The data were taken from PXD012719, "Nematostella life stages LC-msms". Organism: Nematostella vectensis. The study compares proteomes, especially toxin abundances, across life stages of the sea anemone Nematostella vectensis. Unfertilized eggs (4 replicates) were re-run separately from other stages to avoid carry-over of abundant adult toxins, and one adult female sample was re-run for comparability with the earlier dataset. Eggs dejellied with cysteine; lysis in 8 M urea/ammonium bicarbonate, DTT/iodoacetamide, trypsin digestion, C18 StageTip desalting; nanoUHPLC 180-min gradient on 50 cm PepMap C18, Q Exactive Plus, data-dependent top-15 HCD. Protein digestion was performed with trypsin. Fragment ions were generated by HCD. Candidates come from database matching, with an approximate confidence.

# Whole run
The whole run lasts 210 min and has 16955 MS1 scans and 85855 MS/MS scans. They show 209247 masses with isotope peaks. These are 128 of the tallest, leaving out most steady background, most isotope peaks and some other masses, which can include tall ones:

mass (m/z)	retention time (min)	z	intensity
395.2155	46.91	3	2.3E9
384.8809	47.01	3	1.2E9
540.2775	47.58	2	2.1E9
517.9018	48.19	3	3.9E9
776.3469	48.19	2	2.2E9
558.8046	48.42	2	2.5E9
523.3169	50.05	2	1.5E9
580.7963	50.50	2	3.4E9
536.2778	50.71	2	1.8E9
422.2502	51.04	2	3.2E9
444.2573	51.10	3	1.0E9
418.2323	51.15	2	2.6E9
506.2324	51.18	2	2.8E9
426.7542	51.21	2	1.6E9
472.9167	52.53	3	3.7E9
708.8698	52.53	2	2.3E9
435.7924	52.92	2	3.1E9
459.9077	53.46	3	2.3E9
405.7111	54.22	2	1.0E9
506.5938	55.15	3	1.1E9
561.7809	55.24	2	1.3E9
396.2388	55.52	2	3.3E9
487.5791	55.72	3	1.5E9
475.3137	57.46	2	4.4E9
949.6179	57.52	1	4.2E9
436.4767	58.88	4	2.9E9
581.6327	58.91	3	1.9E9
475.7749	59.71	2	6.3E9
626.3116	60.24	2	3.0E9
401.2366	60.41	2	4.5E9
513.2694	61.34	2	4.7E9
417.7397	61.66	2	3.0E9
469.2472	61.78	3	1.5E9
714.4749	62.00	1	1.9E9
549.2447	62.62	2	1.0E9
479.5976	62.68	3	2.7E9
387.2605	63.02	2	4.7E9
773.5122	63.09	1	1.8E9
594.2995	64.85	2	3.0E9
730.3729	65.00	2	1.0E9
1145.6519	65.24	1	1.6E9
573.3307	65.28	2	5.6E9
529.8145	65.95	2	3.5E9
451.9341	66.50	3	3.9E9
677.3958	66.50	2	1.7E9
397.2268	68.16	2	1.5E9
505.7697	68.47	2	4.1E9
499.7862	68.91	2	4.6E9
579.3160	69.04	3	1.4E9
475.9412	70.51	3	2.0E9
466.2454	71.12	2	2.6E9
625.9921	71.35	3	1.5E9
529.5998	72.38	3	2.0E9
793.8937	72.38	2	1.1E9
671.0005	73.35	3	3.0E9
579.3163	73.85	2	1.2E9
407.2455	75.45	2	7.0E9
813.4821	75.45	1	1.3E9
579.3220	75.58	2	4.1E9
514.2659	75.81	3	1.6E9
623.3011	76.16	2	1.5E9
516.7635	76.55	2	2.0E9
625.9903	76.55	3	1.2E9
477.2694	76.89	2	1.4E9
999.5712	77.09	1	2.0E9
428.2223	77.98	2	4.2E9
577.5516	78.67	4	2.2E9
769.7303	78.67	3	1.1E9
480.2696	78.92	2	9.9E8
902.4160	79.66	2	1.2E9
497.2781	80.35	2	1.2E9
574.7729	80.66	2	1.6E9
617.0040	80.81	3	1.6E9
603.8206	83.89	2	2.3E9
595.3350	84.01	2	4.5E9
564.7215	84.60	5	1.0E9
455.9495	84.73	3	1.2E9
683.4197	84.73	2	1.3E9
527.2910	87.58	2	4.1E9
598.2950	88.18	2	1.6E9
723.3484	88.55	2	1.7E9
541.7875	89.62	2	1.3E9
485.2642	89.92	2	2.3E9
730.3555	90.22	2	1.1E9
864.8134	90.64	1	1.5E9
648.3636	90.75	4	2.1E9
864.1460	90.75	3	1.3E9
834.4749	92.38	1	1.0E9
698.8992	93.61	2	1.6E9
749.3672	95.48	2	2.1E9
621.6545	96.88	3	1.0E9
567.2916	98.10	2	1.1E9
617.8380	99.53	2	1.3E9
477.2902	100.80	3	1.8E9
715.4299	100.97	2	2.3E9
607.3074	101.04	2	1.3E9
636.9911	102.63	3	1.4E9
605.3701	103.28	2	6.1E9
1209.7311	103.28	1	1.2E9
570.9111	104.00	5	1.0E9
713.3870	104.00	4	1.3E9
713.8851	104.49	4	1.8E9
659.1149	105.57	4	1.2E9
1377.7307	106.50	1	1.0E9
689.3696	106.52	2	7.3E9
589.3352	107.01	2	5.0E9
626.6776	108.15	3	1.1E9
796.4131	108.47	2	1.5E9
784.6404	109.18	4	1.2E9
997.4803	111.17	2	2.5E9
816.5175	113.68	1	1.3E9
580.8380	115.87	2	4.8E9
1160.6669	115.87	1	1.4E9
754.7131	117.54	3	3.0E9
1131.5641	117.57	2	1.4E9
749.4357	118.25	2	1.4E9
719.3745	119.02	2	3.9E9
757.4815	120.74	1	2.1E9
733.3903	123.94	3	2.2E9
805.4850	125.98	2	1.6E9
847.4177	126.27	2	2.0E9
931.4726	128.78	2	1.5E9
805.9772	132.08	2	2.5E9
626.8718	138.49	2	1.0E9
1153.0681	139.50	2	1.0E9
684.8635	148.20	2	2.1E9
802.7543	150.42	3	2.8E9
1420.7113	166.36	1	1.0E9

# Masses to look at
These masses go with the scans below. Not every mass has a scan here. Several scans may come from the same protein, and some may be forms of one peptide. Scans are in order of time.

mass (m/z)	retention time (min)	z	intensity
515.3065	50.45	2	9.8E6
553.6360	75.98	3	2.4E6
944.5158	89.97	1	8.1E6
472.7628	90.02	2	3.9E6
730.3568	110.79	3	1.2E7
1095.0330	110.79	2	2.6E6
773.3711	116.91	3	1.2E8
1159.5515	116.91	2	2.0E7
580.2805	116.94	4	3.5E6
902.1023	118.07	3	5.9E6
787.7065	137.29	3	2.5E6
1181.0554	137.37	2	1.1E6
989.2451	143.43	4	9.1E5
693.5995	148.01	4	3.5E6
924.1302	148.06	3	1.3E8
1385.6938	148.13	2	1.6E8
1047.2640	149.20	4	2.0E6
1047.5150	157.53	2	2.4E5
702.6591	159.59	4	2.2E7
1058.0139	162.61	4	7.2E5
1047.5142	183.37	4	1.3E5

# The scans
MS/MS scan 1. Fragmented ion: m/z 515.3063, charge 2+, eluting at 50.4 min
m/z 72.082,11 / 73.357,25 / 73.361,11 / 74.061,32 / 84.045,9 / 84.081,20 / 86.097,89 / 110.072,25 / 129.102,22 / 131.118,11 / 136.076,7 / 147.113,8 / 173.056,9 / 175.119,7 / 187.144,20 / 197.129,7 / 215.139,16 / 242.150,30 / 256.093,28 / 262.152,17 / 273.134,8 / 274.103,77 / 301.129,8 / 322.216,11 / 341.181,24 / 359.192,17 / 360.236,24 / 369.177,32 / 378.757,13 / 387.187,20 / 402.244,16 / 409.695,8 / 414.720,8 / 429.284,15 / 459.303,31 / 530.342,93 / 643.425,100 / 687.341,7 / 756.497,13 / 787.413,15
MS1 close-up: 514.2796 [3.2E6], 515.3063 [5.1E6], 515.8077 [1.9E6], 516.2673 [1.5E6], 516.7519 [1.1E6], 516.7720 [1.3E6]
Peak identities: y1+ = 147.113; y3+ = 360.236; y4+ = 459.303; y5+ = 530.342; y6+ = 643.425; y6++ = 322.216; y7++ = 378.757; y8++ = 429.284; b2+ = 173.056; b3+ = 274.103; b4+ = 387.187; y1-H2O+ = 129.102; b3-H2O+ = 256.093; b4-H2O+ = 369.177; a4+ = 359.192; int(TI-CO) = 187.144; int(TI-H2O) = 197.129; int(TI) = 215.139; immonium V = 72.082; immonium T = 74.061; immonium K-NH3 = 84.081; immonium L/I = 86.097
Candidate: GDTILAVGRK 0.99
Protein: Amidohydrolase 3 domain-containing protein (NEMVEDRAFT_v1g202708, A7RVE1)

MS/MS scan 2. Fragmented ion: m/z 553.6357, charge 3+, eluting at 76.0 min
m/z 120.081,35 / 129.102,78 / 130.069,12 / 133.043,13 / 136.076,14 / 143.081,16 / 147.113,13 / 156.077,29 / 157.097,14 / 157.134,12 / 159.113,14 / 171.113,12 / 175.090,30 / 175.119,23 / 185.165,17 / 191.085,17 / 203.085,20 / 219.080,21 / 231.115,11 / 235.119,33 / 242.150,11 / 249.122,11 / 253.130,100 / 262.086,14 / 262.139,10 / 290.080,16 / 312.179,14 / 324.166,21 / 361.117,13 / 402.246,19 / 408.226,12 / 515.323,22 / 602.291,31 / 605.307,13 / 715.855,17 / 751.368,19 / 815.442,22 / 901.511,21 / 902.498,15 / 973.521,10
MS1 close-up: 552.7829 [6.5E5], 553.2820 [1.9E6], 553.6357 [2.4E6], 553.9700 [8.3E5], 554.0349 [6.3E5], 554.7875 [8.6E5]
Peak identities: y1+ = 175.119; y4+ = 402.246; y9+ = 901.511; b2+ = 290.080; b3+ = 361.117; a1+ = 133.043; a2+ = 262.086
Candidate: C(+57.02)EAVAVKGDTILAVGR 0.90
Protein: Amidohydrolase 3 domain-containing protein (NEMVEDRAFT_v1g202708, A7RVE1)

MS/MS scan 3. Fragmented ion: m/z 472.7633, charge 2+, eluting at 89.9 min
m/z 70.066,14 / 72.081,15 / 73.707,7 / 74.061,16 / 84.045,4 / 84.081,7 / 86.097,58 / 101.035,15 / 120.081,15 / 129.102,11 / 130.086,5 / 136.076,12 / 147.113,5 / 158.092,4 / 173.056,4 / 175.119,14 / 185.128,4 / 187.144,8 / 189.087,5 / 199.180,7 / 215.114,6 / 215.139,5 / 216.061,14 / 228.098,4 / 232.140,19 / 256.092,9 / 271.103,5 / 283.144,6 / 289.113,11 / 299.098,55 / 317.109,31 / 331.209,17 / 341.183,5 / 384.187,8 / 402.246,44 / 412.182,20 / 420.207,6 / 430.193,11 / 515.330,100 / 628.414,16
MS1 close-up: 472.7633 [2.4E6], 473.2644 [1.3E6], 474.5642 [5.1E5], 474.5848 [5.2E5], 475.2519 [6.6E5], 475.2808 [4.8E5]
Peak identities: y1+ = 175.119; y2+ = 232.140; y3+ = 331.209; y4+ = 402.246; y5+ = 515.330; y6+ = 628.414; b1+ = 101.035; b2+ = 216.061; b3+ = 317.109; b4+ = 430.193; y1-NH3+ = 158.092; y2-NH3+ = 215.114; b3-H2O+ = 299.098; b4-H2O+ = 412.182; a3+ = 289.113; int(LA) = 185.128; int(TI-CO) = 187.144; int(TI) = 215.139; immonium V = 72.081; immonium T = 74.061; immonium L/I = 86.097
Candidate: (+43.01)-GDTILAVGR 0.85 / another sequence or form 0.15
Protein: Amidohydrolase 3 domain-containing protein (NEMVEDRAFT_v1g202708, A7RVE1)

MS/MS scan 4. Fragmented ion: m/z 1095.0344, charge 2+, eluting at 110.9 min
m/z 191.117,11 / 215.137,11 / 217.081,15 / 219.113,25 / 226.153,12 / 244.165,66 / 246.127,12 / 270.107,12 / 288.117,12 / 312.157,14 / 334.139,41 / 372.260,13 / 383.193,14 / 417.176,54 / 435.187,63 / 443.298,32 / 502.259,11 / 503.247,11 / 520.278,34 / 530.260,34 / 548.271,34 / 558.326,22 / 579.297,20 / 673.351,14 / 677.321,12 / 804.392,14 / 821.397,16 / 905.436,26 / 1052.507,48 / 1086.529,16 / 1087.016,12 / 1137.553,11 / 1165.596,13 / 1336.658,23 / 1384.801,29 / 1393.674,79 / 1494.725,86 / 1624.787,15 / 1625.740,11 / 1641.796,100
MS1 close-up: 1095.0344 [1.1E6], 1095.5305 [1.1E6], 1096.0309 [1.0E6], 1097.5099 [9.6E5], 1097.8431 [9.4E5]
Peak identities: y2+ = 244.165; y3+ = 372.260; y4+ = 443.298; y5+ = 558.326; y6+ = 673.351; y7+ = 804.392; y8+ = 905.436; y9+ = 1052.507; y10+ = 1165.596; y12+ = 1336.658; y13+ = 1393.674; y14+ = 1494.725; y15+ = 1641.796; y15++ = 821.397; b2+ = 219.113; b3+ = 334.139; b4+ = 435.187; b5+ = 548.271; b11+ = 1137.553; y2-H2O+ = 226.153; b4-H2O+ = 417.176; b5-H2O+ = 530.260; a2+ = 191.117; a5+ = 520.278; p-NH3++ = 1086.529; int(TI) = 215.137; int(DT) = 217.081; int(ADT-H2O) = 270.107; int(ADT) = 288.117
Candidate: FADTIFTGGNIFTMDDAKPK 0.99
Protein: Amidohydrolase 3 domain-containing protein (NEMVEDRAFT_v1g202708, A7RVE1)

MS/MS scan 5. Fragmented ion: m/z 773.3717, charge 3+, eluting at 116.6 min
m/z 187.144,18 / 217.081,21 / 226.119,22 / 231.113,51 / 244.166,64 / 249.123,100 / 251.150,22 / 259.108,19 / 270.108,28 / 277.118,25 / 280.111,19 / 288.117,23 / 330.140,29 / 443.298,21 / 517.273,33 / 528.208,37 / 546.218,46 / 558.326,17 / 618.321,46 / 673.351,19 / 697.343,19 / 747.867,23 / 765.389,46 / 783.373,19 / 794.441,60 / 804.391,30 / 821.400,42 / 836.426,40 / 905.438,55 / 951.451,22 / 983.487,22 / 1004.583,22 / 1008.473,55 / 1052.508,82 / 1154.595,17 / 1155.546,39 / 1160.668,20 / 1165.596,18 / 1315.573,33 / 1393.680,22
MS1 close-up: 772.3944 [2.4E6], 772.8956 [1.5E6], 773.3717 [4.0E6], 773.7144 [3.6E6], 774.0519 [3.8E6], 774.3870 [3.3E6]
Relative to scan 4, the neutral mass is about 129.04 Da heavier. Shared peaks include scan 4's y5+, y6+, y7+, y8+, y9+, y10+, y13+ and y15++.
Peak identities: y2+ = 244.166; y4+ = 443.298; y5+ = 558.326; y6+ = 673.351; y7+ = 804.391; y8+ = 905.438; y9+ = 1052.508; y10+ = 1165.596; y13+ = 1393.680; y13++ = 697.343; y14++ = 747.867; y15++ = 821.400; b2+ = 277.118; b2-H2O+ = 259.108; b5-H2O+ = 546.218; a2+ = 249.123; int(DT) = 217.081; int(ADT-H2O) = 270.108; int(ADT) = 288.117; int(TGGN) = 330.140
Candidate: EFADTIFTGGNIFTMDDAKPK 0.99
Protein: Amidohydrolase 3 domain-containing protein (NEMVEDRAFT_v1g202708, A7RVE1)

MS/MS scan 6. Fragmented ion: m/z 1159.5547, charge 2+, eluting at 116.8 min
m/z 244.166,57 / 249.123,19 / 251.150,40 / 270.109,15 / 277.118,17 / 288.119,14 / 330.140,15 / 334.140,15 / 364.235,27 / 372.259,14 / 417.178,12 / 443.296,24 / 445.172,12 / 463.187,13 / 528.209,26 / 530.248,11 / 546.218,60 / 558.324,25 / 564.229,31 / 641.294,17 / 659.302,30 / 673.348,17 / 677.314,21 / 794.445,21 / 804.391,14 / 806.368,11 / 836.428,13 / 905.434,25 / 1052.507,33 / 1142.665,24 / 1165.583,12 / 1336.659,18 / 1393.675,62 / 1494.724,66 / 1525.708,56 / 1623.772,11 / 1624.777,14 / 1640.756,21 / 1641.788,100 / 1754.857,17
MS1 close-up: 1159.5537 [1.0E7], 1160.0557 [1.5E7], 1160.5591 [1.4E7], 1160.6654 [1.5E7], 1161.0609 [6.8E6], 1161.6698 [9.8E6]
Same neutral mass as scan 5, in a different charge state and at about the same time. The peaks in common include that scan's y4+, y5+, y6+, y7+, y8+, y9+, y10+ and y13+.
Peak identities: y2+ = 244.166; y3+ = 372.259; y4+ = 443.296; y5+ = 558.324; y6+ = 673.348; y7+ = 804.391; y8+ = 905.434; y9+ = 1052.507; y10+ = 1165.583; y12+ = 1336.659; y13+ = 1393.675; y14+ = 1494.724; y15+ = 1641.788; y16+ = 1754.857; b2+ = 277.118; b4+ = 463.187; b5+ = 564.229; b6+ = 677.314; y15-H2O+ = 1623.772; y15-NH3+ = 1624.777; b3-H2O+ = 330.140; b4-H2O+ = 445.172; b5-H2O+ = 546.218; b6-H2O+ = 659.302; b7-H2O+ = 806.368; a2+ = 249.123; int(ADT-H2O) = 270.109; int(ADT) = 288.119; int(FAD) = 334.140
Candidate: EFADTIFTGGNIFTMDDAKPK 0.99
Protein: Amidohydrolase 3 domain-containing protein (NEMVEDRAFT_v1g202708, A7RVE1)

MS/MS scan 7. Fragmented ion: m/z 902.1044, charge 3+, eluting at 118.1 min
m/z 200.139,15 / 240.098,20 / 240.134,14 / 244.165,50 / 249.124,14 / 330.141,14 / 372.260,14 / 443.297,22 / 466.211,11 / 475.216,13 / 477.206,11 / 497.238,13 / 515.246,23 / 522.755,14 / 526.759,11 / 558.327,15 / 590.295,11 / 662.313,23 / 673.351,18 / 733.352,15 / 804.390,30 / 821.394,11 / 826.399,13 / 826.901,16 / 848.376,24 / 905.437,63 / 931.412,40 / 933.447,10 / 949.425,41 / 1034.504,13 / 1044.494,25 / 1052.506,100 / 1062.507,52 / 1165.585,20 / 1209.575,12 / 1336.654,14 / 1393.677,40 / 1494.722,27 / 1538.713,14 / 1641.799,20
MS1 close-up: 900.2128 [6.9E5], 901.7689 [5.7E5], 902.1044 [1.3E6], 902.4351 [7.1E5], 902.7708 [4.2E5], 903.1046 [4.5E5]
Relative to scan 6, the neutral mass is about 386.20 Da heavier. Recurring here: scan 6's y7+, y8+, y9+, y10+, y12+, y13+, y14+ and y15+.
Peak identities: y2+ = 244.165; y3+ = 372.260; y4+ = 443.297; y5+ = 558.327; y6+ = 673.351; y7+ = 804.390; y8+ = 905.437; y9+ = 1052.506; y9++ = 526.759; y10+ = 1165.585; y12+ = 1336.654; y13+ = 1393.677; y14+ = 1494.722; y15+ = 1641.799; y15++ = 821.394; b15++ = 826.901; y9-H2O+ = 1034.504; int(AK) = 200.139; int(FT) = 249.124; int(TGGN) = 330.141
Candidate: (+43.01)-SQKEFADTIFTGGNIFTMDDAKPK 0.65 / SQK(+43.01)EFADTIFTGGNIFTMDDAKPK 0.25
The peaks do not settle the modification site.
Protein: Amidohydrolase 3 domain-containing protein (NEMVEDRAFT_v1g202708, A7RVE1)

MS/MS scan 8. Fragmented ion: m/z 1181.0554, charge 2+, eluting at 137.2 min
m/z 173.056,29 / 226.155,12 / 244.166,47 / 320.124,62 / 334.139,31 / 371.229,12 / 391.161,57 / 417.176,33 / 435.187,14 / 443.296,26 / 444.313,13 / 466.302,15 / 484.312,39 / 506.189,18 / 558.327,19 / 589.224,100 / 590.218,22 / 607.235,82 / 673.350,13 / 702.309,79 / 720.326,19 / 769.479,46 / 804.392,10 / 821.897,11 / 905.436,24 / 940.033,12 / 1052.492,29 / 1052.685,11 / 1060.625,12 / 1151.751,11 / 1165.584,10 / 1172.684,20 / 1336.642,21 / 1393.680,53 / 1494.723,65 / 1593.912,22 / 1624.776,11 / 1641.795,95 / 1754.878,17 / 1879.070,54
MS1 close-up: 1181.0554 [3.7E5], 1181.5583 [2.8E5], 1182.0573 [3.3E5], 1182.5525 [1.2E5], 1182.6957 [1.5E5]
Relative to scan 6, this peptide measures about 43.00 Da heavier. Shared peaks include scan 6's y7+, y8+, y10+, y12+, y13+, y14+, y15+ and y16+. Moved by the same mass: scan 6's b2+ to 320.124, b4+ to 506.189, b5+ to 607.235, b6+ to 720.326.
Peak identities: y2+ = 244.166; y4+ = 443.296; y5+ = 558.327; y6+ = 673.350; y7+ = 804.392; y8+ = 905.436; y10+ = 1165.584; y12+ = 1336.642; y13+ = 1393.680; y14+ = 1494.723; y15+ = 1641.795; y16+ = 1754.878; b1+ = 173.056; b2+ = 320.124; b3+ = 391.161; b4+ = 506.189; b5+ = 607.235; b6+ = 720.326; y2-H2O+ = 226.155; y15-NH3+ = 1624.776; b5-H2O+ = 589.224; b6-H2O+ = 702.309; int(FAD) = 334.139; int(FADT) = 435.187
Candidate: (+43.01)-EFADTIFTGGNIFTMDDAKPK 0.90
Protein: Amidohydrolase 3 domain-containing protein (NEMVEDRAFT_v1g202708, A7RVE1)

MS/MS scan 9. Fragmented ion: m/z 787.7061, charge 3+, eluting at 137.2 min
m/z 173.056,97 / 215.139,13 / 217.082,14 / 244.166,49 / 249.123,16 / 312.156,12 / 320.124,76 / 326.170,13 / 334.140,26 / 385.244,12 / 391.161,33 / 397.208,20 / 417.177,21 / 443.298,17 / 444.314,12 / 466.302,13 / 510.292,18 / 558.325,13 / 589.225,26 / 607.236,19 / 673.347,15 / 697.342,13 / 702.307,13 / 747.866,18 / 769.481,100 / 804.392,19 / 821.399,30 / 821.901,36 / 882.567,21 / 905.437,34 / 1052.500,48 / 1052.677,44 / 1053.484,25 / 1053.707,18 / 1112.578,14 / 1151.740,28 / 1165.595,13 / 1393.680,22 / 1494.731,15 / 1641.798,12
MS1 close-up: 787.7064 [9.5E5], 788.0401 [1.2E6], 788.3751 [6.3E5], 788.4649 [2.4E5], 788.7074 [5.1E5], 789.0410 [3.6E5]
Same neutral mass as scan 8, in a different charge state and at about the same time. The peaks in common include that scan's y5+, y6+, y7+, y8+, y10+, y13+, y14+ and y15+.
Peak identities: y2+ = 244.166; y4+ = 443.298; y5+ = 558.325; y6+ = 673.347; y7+ = 804.392; y8+ = 905.437; y9+ = 1052.500; y10+ = 1165.595; y13+ = 1393.680; y13++ = 697.342; y14+ = 1494.731; y14++ = 747.866; y15+ = 1641.798; y15++ = 821.399; b1+ = 173.056; b2+ = 320.124; b3+ = 391.161; b5+ = 607.236; b5-H2O+ = 589.225; b6-H2O+ = 702.307; int(TI) = 215.139; int(DT) = 217.082; int(FT) = 249.123; int(FAD) = 334.140; y15++ isotope = 821.901
Candidate: (+43.01)-EFADTIFTGGNIFTMDDAKPK 0.90
Protein: Amidohydrolase 3 domain-containing protein (NEMVEDRAFT_v1g202708, A7RVE1)

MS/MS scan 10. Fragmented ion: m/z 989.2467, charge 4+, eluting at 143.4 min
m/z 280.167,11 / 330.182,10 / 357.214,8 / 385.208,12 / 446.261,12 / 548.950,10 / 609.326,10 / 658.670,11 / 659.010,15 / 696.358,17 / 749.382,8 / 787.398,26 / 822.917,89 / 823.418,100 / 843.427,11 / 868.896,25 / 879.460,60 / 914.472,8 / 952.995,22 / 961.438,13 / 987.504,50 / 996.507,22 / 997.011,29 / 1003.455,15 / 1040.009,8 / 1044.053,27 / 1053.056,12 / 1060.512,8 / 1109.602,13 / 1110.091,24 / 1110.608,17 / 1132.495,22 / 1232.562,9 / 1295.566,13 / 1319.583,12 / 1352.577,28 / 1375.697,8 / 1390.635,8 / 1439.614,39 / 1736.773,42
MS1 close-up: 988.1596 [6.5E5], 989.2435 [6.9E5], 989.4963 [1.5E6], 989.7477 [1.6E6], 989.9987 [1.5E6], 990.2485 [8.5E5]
Peak identities: y4+ = 446.261; y5+ = 609.326; y6+ = 696.358; y7+ = 843.427; y8+ = 1003.455; y9+ = 1132.495; y10+ = 1295.566; y11+ = 1352.577; y12+ = 1439.614; y15+ = 1736.773; y15++ = 868.896; b14++ = 787.398; b15++ = 822.917; b15+++ = 548.950; b16++ = 879.460; b17++ = 952.995; b18++ = 996.507; b19++ = 1053.056; b20++ = 1109.602; y3-H2O+ = 357.214; b18-H2O++ = 987.504; b19-H2O++ = 1044.053; int(PSIS) = 385.208; b15++ isotope = 823.418; b18++ isotope = 997.011
Candidate: FPGFIEPHQHAIQAAIFSILPSISGYEC(+57.02)FSYAEVK 0.90
Protein: Amidohydrolase 3 domain-containing protein (NEMVEDRAFT_v1g202708, A7RVE1)

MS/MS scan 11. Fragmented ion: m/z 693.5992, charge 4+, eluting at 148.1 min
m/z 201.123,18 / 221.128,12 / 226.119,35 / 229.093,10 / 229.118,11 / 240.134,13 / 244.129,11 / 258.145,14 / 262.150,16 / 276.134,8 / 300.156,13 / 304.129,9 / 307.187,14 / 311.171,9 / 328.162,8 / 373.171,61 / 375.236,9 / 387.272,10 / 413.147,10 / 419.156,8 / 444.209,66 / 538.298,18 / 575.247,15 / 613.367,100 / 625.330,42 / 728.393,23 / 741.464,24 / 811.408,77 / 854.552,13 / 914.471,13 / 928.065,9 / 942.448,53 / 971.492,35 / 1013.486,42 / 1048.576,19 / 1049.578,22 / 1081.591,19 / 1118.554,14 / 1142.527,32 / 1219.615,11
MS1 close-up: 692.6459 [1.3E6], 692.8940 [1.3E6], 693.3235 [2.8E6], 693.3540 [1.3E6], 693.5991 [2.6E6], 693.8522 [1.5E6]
Peak identities: y3+ = 387.272; y5+ = 613.367; y5++ = 307.187; y6+ = 728.393; y7+ = 914.471; y8+ = 971.492; y9+ = 1118.554; y10+ = 1219.615; b3+ = 258.145; b10+ = 942.448; b3-H2O+ = 240.134; b4-H2O+ = 311.171; int(SAVD) = 373.171
Candidate: GISAVDPSQSPLGWGVTFGWDPELVR selected as M+1 0.85 / another sequence or form 0.15
Protein: Amidohydrolase 3 domain-containing protein (NEMVEDRAFT_v1g202708, A7RVE1)

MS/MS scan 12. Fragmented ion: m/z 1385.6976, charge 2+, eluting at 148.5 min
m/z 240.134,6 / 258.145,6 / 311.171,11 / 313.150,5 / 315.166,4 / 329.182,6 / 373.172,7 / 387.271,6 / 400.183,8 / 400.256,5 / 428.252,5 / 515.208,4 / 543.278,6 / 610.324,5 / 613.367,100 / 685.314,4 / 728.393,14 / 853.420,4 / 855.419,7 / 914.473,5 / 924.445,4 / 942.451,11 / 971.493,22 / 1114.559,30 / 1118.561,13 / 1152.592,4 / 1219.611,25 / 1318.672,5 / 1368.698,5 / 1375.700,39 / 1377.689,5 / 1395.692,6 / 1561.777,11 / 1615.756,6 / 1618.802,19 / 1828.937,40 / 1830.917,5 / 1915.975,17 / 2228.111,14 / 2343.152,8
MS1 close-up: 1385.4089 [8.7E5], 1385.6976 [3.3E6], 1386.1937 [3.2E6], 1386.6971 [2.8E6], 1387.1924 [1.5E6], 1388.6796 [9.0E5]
Peak identities: y3+ = 387.271; y5+ = 613.367; y6+ = 728.393; y7+ = 914.473; y8+ = 971.493; y9+ = 1118.561; y10+ = 1219.611; y11+ = 1318.672; y12+ = 1375.700; y13+ = 1561.777; y14+ = 1618.802; y16+ = 1828.937; y17+ = 1915.975; y20+ = 2228.111; y20++ = 1114.559; y21+ = 2343.152; b3+ = 258.145; b4+ = 329.182; b5+ = 428.252; b6+ = 543.278; b9+ = 855.419; b10+ = 942.451; b12+ = 1152.592; b14+ = 1395.692; b3-H2O+ = 240.134; b4-H2O+ = 311.171; b10-H2O+ = 924.445; b14-H2O+ = 1377.689; a5+ = 400.256; int(PSQ) = 313.150; int(SAVD) = 373.172; int(PSQS) = 400.183
Candidate: GISAVDPSQSPLGWGVTFGWDPELVR 0.99
Protein: Amidohydrolase 3 domain-containing protein (NEMVEDRAFT_v1g202708, A7RVE1)

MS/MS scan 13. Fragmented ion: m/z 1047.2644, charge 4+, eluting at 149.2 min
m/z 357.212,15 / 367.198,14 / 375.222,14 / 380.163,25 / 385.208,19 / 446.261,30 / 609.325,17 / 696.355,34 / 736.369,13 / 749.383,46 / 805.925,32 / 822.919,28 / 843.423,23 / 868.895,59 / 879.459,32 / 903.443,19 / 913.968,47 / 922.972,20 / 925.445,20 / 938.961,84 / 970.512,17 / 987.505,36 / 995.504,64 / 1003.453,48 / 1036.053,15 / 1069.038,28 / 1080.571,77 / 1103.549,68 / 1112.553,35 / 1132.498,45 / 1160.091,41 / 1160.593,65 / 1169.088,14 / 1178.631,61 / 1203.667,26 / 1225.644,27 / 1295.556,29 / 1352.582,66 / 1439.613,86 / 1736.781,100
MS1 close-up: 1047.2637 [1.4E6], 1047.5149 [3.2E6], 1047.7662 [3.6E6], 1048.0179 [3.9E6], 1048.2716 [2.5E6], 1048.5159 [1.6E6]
Relative to scan 10, this peptide measures about 232.07 Da heavier. Shared peaks include that scan's y7+, y8+, y9+, y10+, y11+, y12+, y15+ and y15++. Moved by the same mass, divided by the ion's charge: that scan's b14++ to 903.443 (b16++ here), b15++ to 938.961 (b17++ here), b16++ to 995.504 (b18++ here), b17++ to 1069.038 (b19++ here), b18++ to 1112.553 (b20++ here).
Peak identities: y3+ = 375.222; y4+ = 446.261; y5+ = 609.325; y6+ = 696.355; y7+ = 843.423; y8+ = 1003.453; y9+ = 1132.498; y10+ = 1295.556; y11+ = 1352.582; y12+ = 1439.613; y15+ = 1736.781; y15++ = 868.895; y16++ = 925.445; b3+ = 380.163; b16++ = 903.443; b17++ = 938.961; b18++ = 995.504; b19++ = 1069.038; b20++ = 1112.553; b21++ = 1169.088; b22++ = 1225.644; y3-H2O+ = 357.212; b20-H2O++ = 1103.549; b21-H2O++ = 1160.091; int(PSIS) = 385.208; b21-H2O++ isotope = 1160.593
Candidate: TMFPGFIEPHQHAIQAAIFSILPSISGYEC(+57.02)FSYAEVK 0.99
Protein: Amidohydrolase 3 domain-containing protein (NEMVEDRAFT_v1g202708, A7RVE1)

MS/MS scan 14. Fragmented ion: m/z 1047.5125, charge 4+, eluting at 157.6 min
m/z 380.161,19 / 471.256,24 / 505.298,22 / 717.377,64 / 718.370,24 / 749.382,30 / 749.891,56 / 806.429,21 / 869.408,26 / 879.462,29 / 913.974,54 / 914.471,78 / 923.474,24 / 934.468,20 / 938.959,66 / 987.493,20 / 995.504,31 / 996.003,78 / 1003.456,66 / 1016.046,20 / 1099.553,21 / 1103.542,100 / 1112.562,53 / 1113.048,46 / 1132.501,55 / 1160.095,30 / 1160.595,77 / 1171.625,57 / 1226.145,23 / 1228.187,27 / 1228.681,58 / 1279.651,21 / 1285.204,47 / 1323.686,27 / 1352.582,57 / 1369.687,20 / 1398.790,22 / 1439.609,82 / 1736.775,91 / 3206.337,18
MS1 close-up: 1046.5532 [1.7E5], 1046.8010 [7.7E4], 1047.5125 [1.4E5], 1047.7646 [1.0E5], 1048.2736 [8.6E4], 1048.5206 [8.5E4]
Peak identities: y8+ = 1003.456; y9+ = 1132.501; y11+ = 1352.582; y12+ = 1439.609; y15+ = 1736.775; b3+ = 380.161; b17++ = 938.959; b18++ = 995.504; b20++ = 1112.562; b20-H2O++ = 1103.542; b21-H2O++ = 1160.095; b21-NH3++ = 1160.595; b18++ isotope = 996.003
Candidate: TMFPGFIEPHQHAIQAAIFSILPSISGYEC(+57.02)FSYAEVK selected as M+1 0.60 / TMFPGFIEPHQHAIQ(+0.98)AAIFSILPSISGYEC(+57.02)FSYAEVK 0.05 / TMFPGFIEPHQ(+0.98)HAIQAAIFSILPSISGYEC(+57.02)FSYAEVK 0.05 / another sequence or form 0.30
Protein: Amidohydrolase 3 domain-containing protein (NEMVEDRAFT_v1g202708, A7RVE1), if the peptide is right

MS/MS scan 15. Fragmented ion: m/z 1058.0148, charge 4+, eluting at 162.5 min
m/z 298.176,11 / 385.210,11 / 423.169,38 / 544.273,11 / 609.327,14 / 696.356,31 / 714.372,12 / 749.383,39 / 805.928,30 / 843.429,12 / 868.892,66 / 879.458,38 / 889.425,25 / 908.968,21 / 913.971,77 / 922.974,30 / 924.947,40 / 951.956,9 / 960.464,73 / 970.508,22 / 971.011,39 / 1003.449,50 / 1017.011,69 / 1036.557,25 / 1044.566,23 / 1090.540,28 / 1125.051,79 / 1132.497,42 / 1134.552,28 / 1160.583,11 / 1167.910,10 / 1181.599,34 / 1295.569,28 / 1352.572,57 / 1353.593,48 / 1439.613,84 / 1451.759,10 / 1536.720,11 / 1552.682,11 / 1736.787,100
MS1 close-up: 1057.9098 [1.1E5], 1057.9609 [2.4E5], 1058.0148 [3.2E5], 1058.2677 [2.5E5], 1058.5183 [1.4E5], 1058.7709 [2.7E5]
Peak identities: y5+ = 609.327; y6+ = 696.356; y7+ = 843.429; y8+ = 1003.449; y9+ = 1132.497; y10+ = 1295.569; y11+ = 1352.572; y12+ = 1439.613; y13+ = 1552.682; y15+ = 1736.787; y15++ = 868.892; b3+ = 423.169; b13+ = 1536.720; b15++ = 889.425; b16++ = 924.947; b17++ = 960.464; b18++ = 1017.011; b19++ = 1090.540; b17-NH3++ = 951.956; b20-H2O++ = 1125.051; b21-H2O++ = 1181.599; int(LPS) = 298.176; int(PSIS) = 385.210; int(PGFIE) = 544.273
Candidate: (+43.01)-TMFPGFIEPHQHAIQAAIFSILPSISGYEC(+57.02)FSYAEVK 0.30 / another sequence or form 0.70
Protein: Amidohydrolase 3 domain-containing protein (NEMVEDRAFT_v1g202708, A7RVE1), if the peptide is right

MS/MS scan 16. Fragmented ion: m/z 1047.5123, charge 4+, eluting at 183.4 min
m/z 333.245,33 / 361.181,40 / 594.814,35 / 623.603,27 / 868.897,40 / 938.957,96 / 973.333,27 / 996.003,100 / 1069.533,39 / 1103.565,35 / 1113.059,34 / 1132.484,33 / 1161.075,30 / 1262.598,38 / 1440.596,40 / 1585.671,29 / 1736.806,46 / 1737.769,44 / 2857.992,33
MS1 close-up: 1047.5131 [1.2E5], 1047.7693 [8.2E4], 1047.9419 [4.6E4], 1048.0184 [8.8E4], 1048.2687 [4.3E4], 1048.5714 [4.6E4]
Peak identities: y9+ = 1132.484; y15+ = 1736.806; y15++ = 868.897; b18++ = 996.003; b19++ = 1069.533; b20++ = 1113.059; b21-NH3++ = 1161.075
Candidate: TMFPGFIEPHQHAIQ(+0.98)AAIFSILPSISGYEC(+57.02)FSYAEVK 0.25 / TMFPGFIEPHQ(+0.98)HAIQAAIFSILPSISGYEC(+57.02)FSYAEVK 0.25 / another sequence or form 0.50
The peaks do not settle the modification site.
Protein: Amidohydrolase 3 domain-containing protein (NEMVEDRAFT_v1g202708, A7RVE1), if the peptide is right

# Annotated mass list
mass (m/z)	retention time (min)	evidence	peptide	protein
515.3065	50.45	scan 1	GDTILAVGRK	Amidohydrolase 3 domain-containing protein (A7RVE1)
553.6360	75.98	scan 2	C(+57.02)EAVAVKGDTILAVGR	Amidohydrolase 3 domain-containing protein (A7RVE1)
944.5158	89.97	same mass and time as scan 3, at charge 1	(+43.01)-GDTILAVGR	Amidohydrolase 3 domain-containing protein (A7RVE1)
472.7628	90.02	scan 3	(+43.01)-GDTILAVGR	Amidohydrolase 3 domain-containing protein (A7RVE1)
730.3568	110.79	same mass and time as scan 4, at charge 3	FADTIFTGGNIFTMDDAKPK	Amidohydrolase 3 domain-containing protein (A7RVE1)
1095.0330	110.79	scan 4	FADTIFTGGNIFTMDDAKPK	Amidohydrolase 3 domain-containing protein (A7RVE1)
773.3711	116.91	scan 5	EFADTIFTGGNIFTMDDAKPK	Amidohydrolase 3 domain-containing protein (A7RVE1)
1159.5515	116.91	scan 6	EFADTIFTGGNIFTMDDAKPK	Amidohydrolase 3 domain-containing protein (A7RVE1)
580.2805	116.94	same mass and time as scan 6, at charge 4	EFADTIFTGGNIFTMDDAKPK	Amidohydrolase 3 domain-containing protein (A7RVE1)
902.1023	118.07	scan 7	(+43.01)-SQKEFADTIFTGGNIFTMDDAKPK (site uncertain)	Amidohydrolase 3 domain-containing protein (A7RVE1)
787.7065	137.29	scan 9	(+43.01)-EFADTIFTGGNIFTMDDAKPK	Amidohydrolase 3 domain-containing protein (A7RVE1)
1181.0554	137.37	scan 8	(+43.01)-EFADTIFTGGNIFTMDDAKPK	Amidohydrolase 3 domain-containing protein (A7RVE1)
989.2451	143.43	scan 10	FPGFIEPHQHAIQAAIFSILPSISGYEC(+57.02)FSYAEVK	Amidohydrolase 3 domain-containing protein (A7RVE1)
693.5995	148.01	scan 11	GISAVDPSQSPLGWGVTFGWDPELVR selected as M+1	Amidohydrolase 3 domain-containing protein (A7RVE1)
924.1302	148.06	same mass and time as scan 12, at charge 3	GISAVDPSQSPLGWGVTFGWDPELVR	Amidohydrolase 3 domain-containing protein (A7RVE1)
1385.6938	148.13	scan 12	GISAVDPSQSPLGWGVTFGWDPELVR	Amidohydrolase 3 domain-containing protein (A7RVE1)
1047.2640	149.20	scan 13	TMFPGFIEPHQHAIQAAIFSILPSISGYEC(+57.02)FSYAEVK	Amidohydrolase 3 domain-containing protein (A7RVE1)
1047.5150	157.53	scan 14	TMFPGFIEPHQHAIQAAIFSILPSISGYEC(+57.02)FSYAEVK selected as M+1 (uncertain)	Amidohydrolase 3 domain-containing protein (A7RVE1), if the peptide is right
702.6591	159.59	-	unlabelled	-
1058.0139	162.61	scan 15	(+43.01)-TMFPGFIEPHQHAIQAAIFSILPSISGYEC(+57.02)FSYAEVK (only a guess)	Amidohydrolase 3 domain-containing protein (A7RVE1), if the peptide is right
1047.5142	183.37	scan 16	TMFPGFIEPHQHAIQ(+0.98)AAIFSILPSISGYEC(+57.02)FSYAEVK (only a guess)	Amidohydrolase 3 domain-containing protein (A7RVE1), if the peptide is right

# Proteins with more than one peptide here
- Scans 1, 2, 3, 4, 5, 6, 7, 8, 9, 10, 11, 12 and 13: 9 peptides of Amidohydrolase 3 domain-containing protein (NEMVEDRAFT_v1g202708, A7RVE1). These scans cover residues 2-42, 62-98 and 104-129 of its 572 residues. Scans 14, 15 and 16 may belong here too.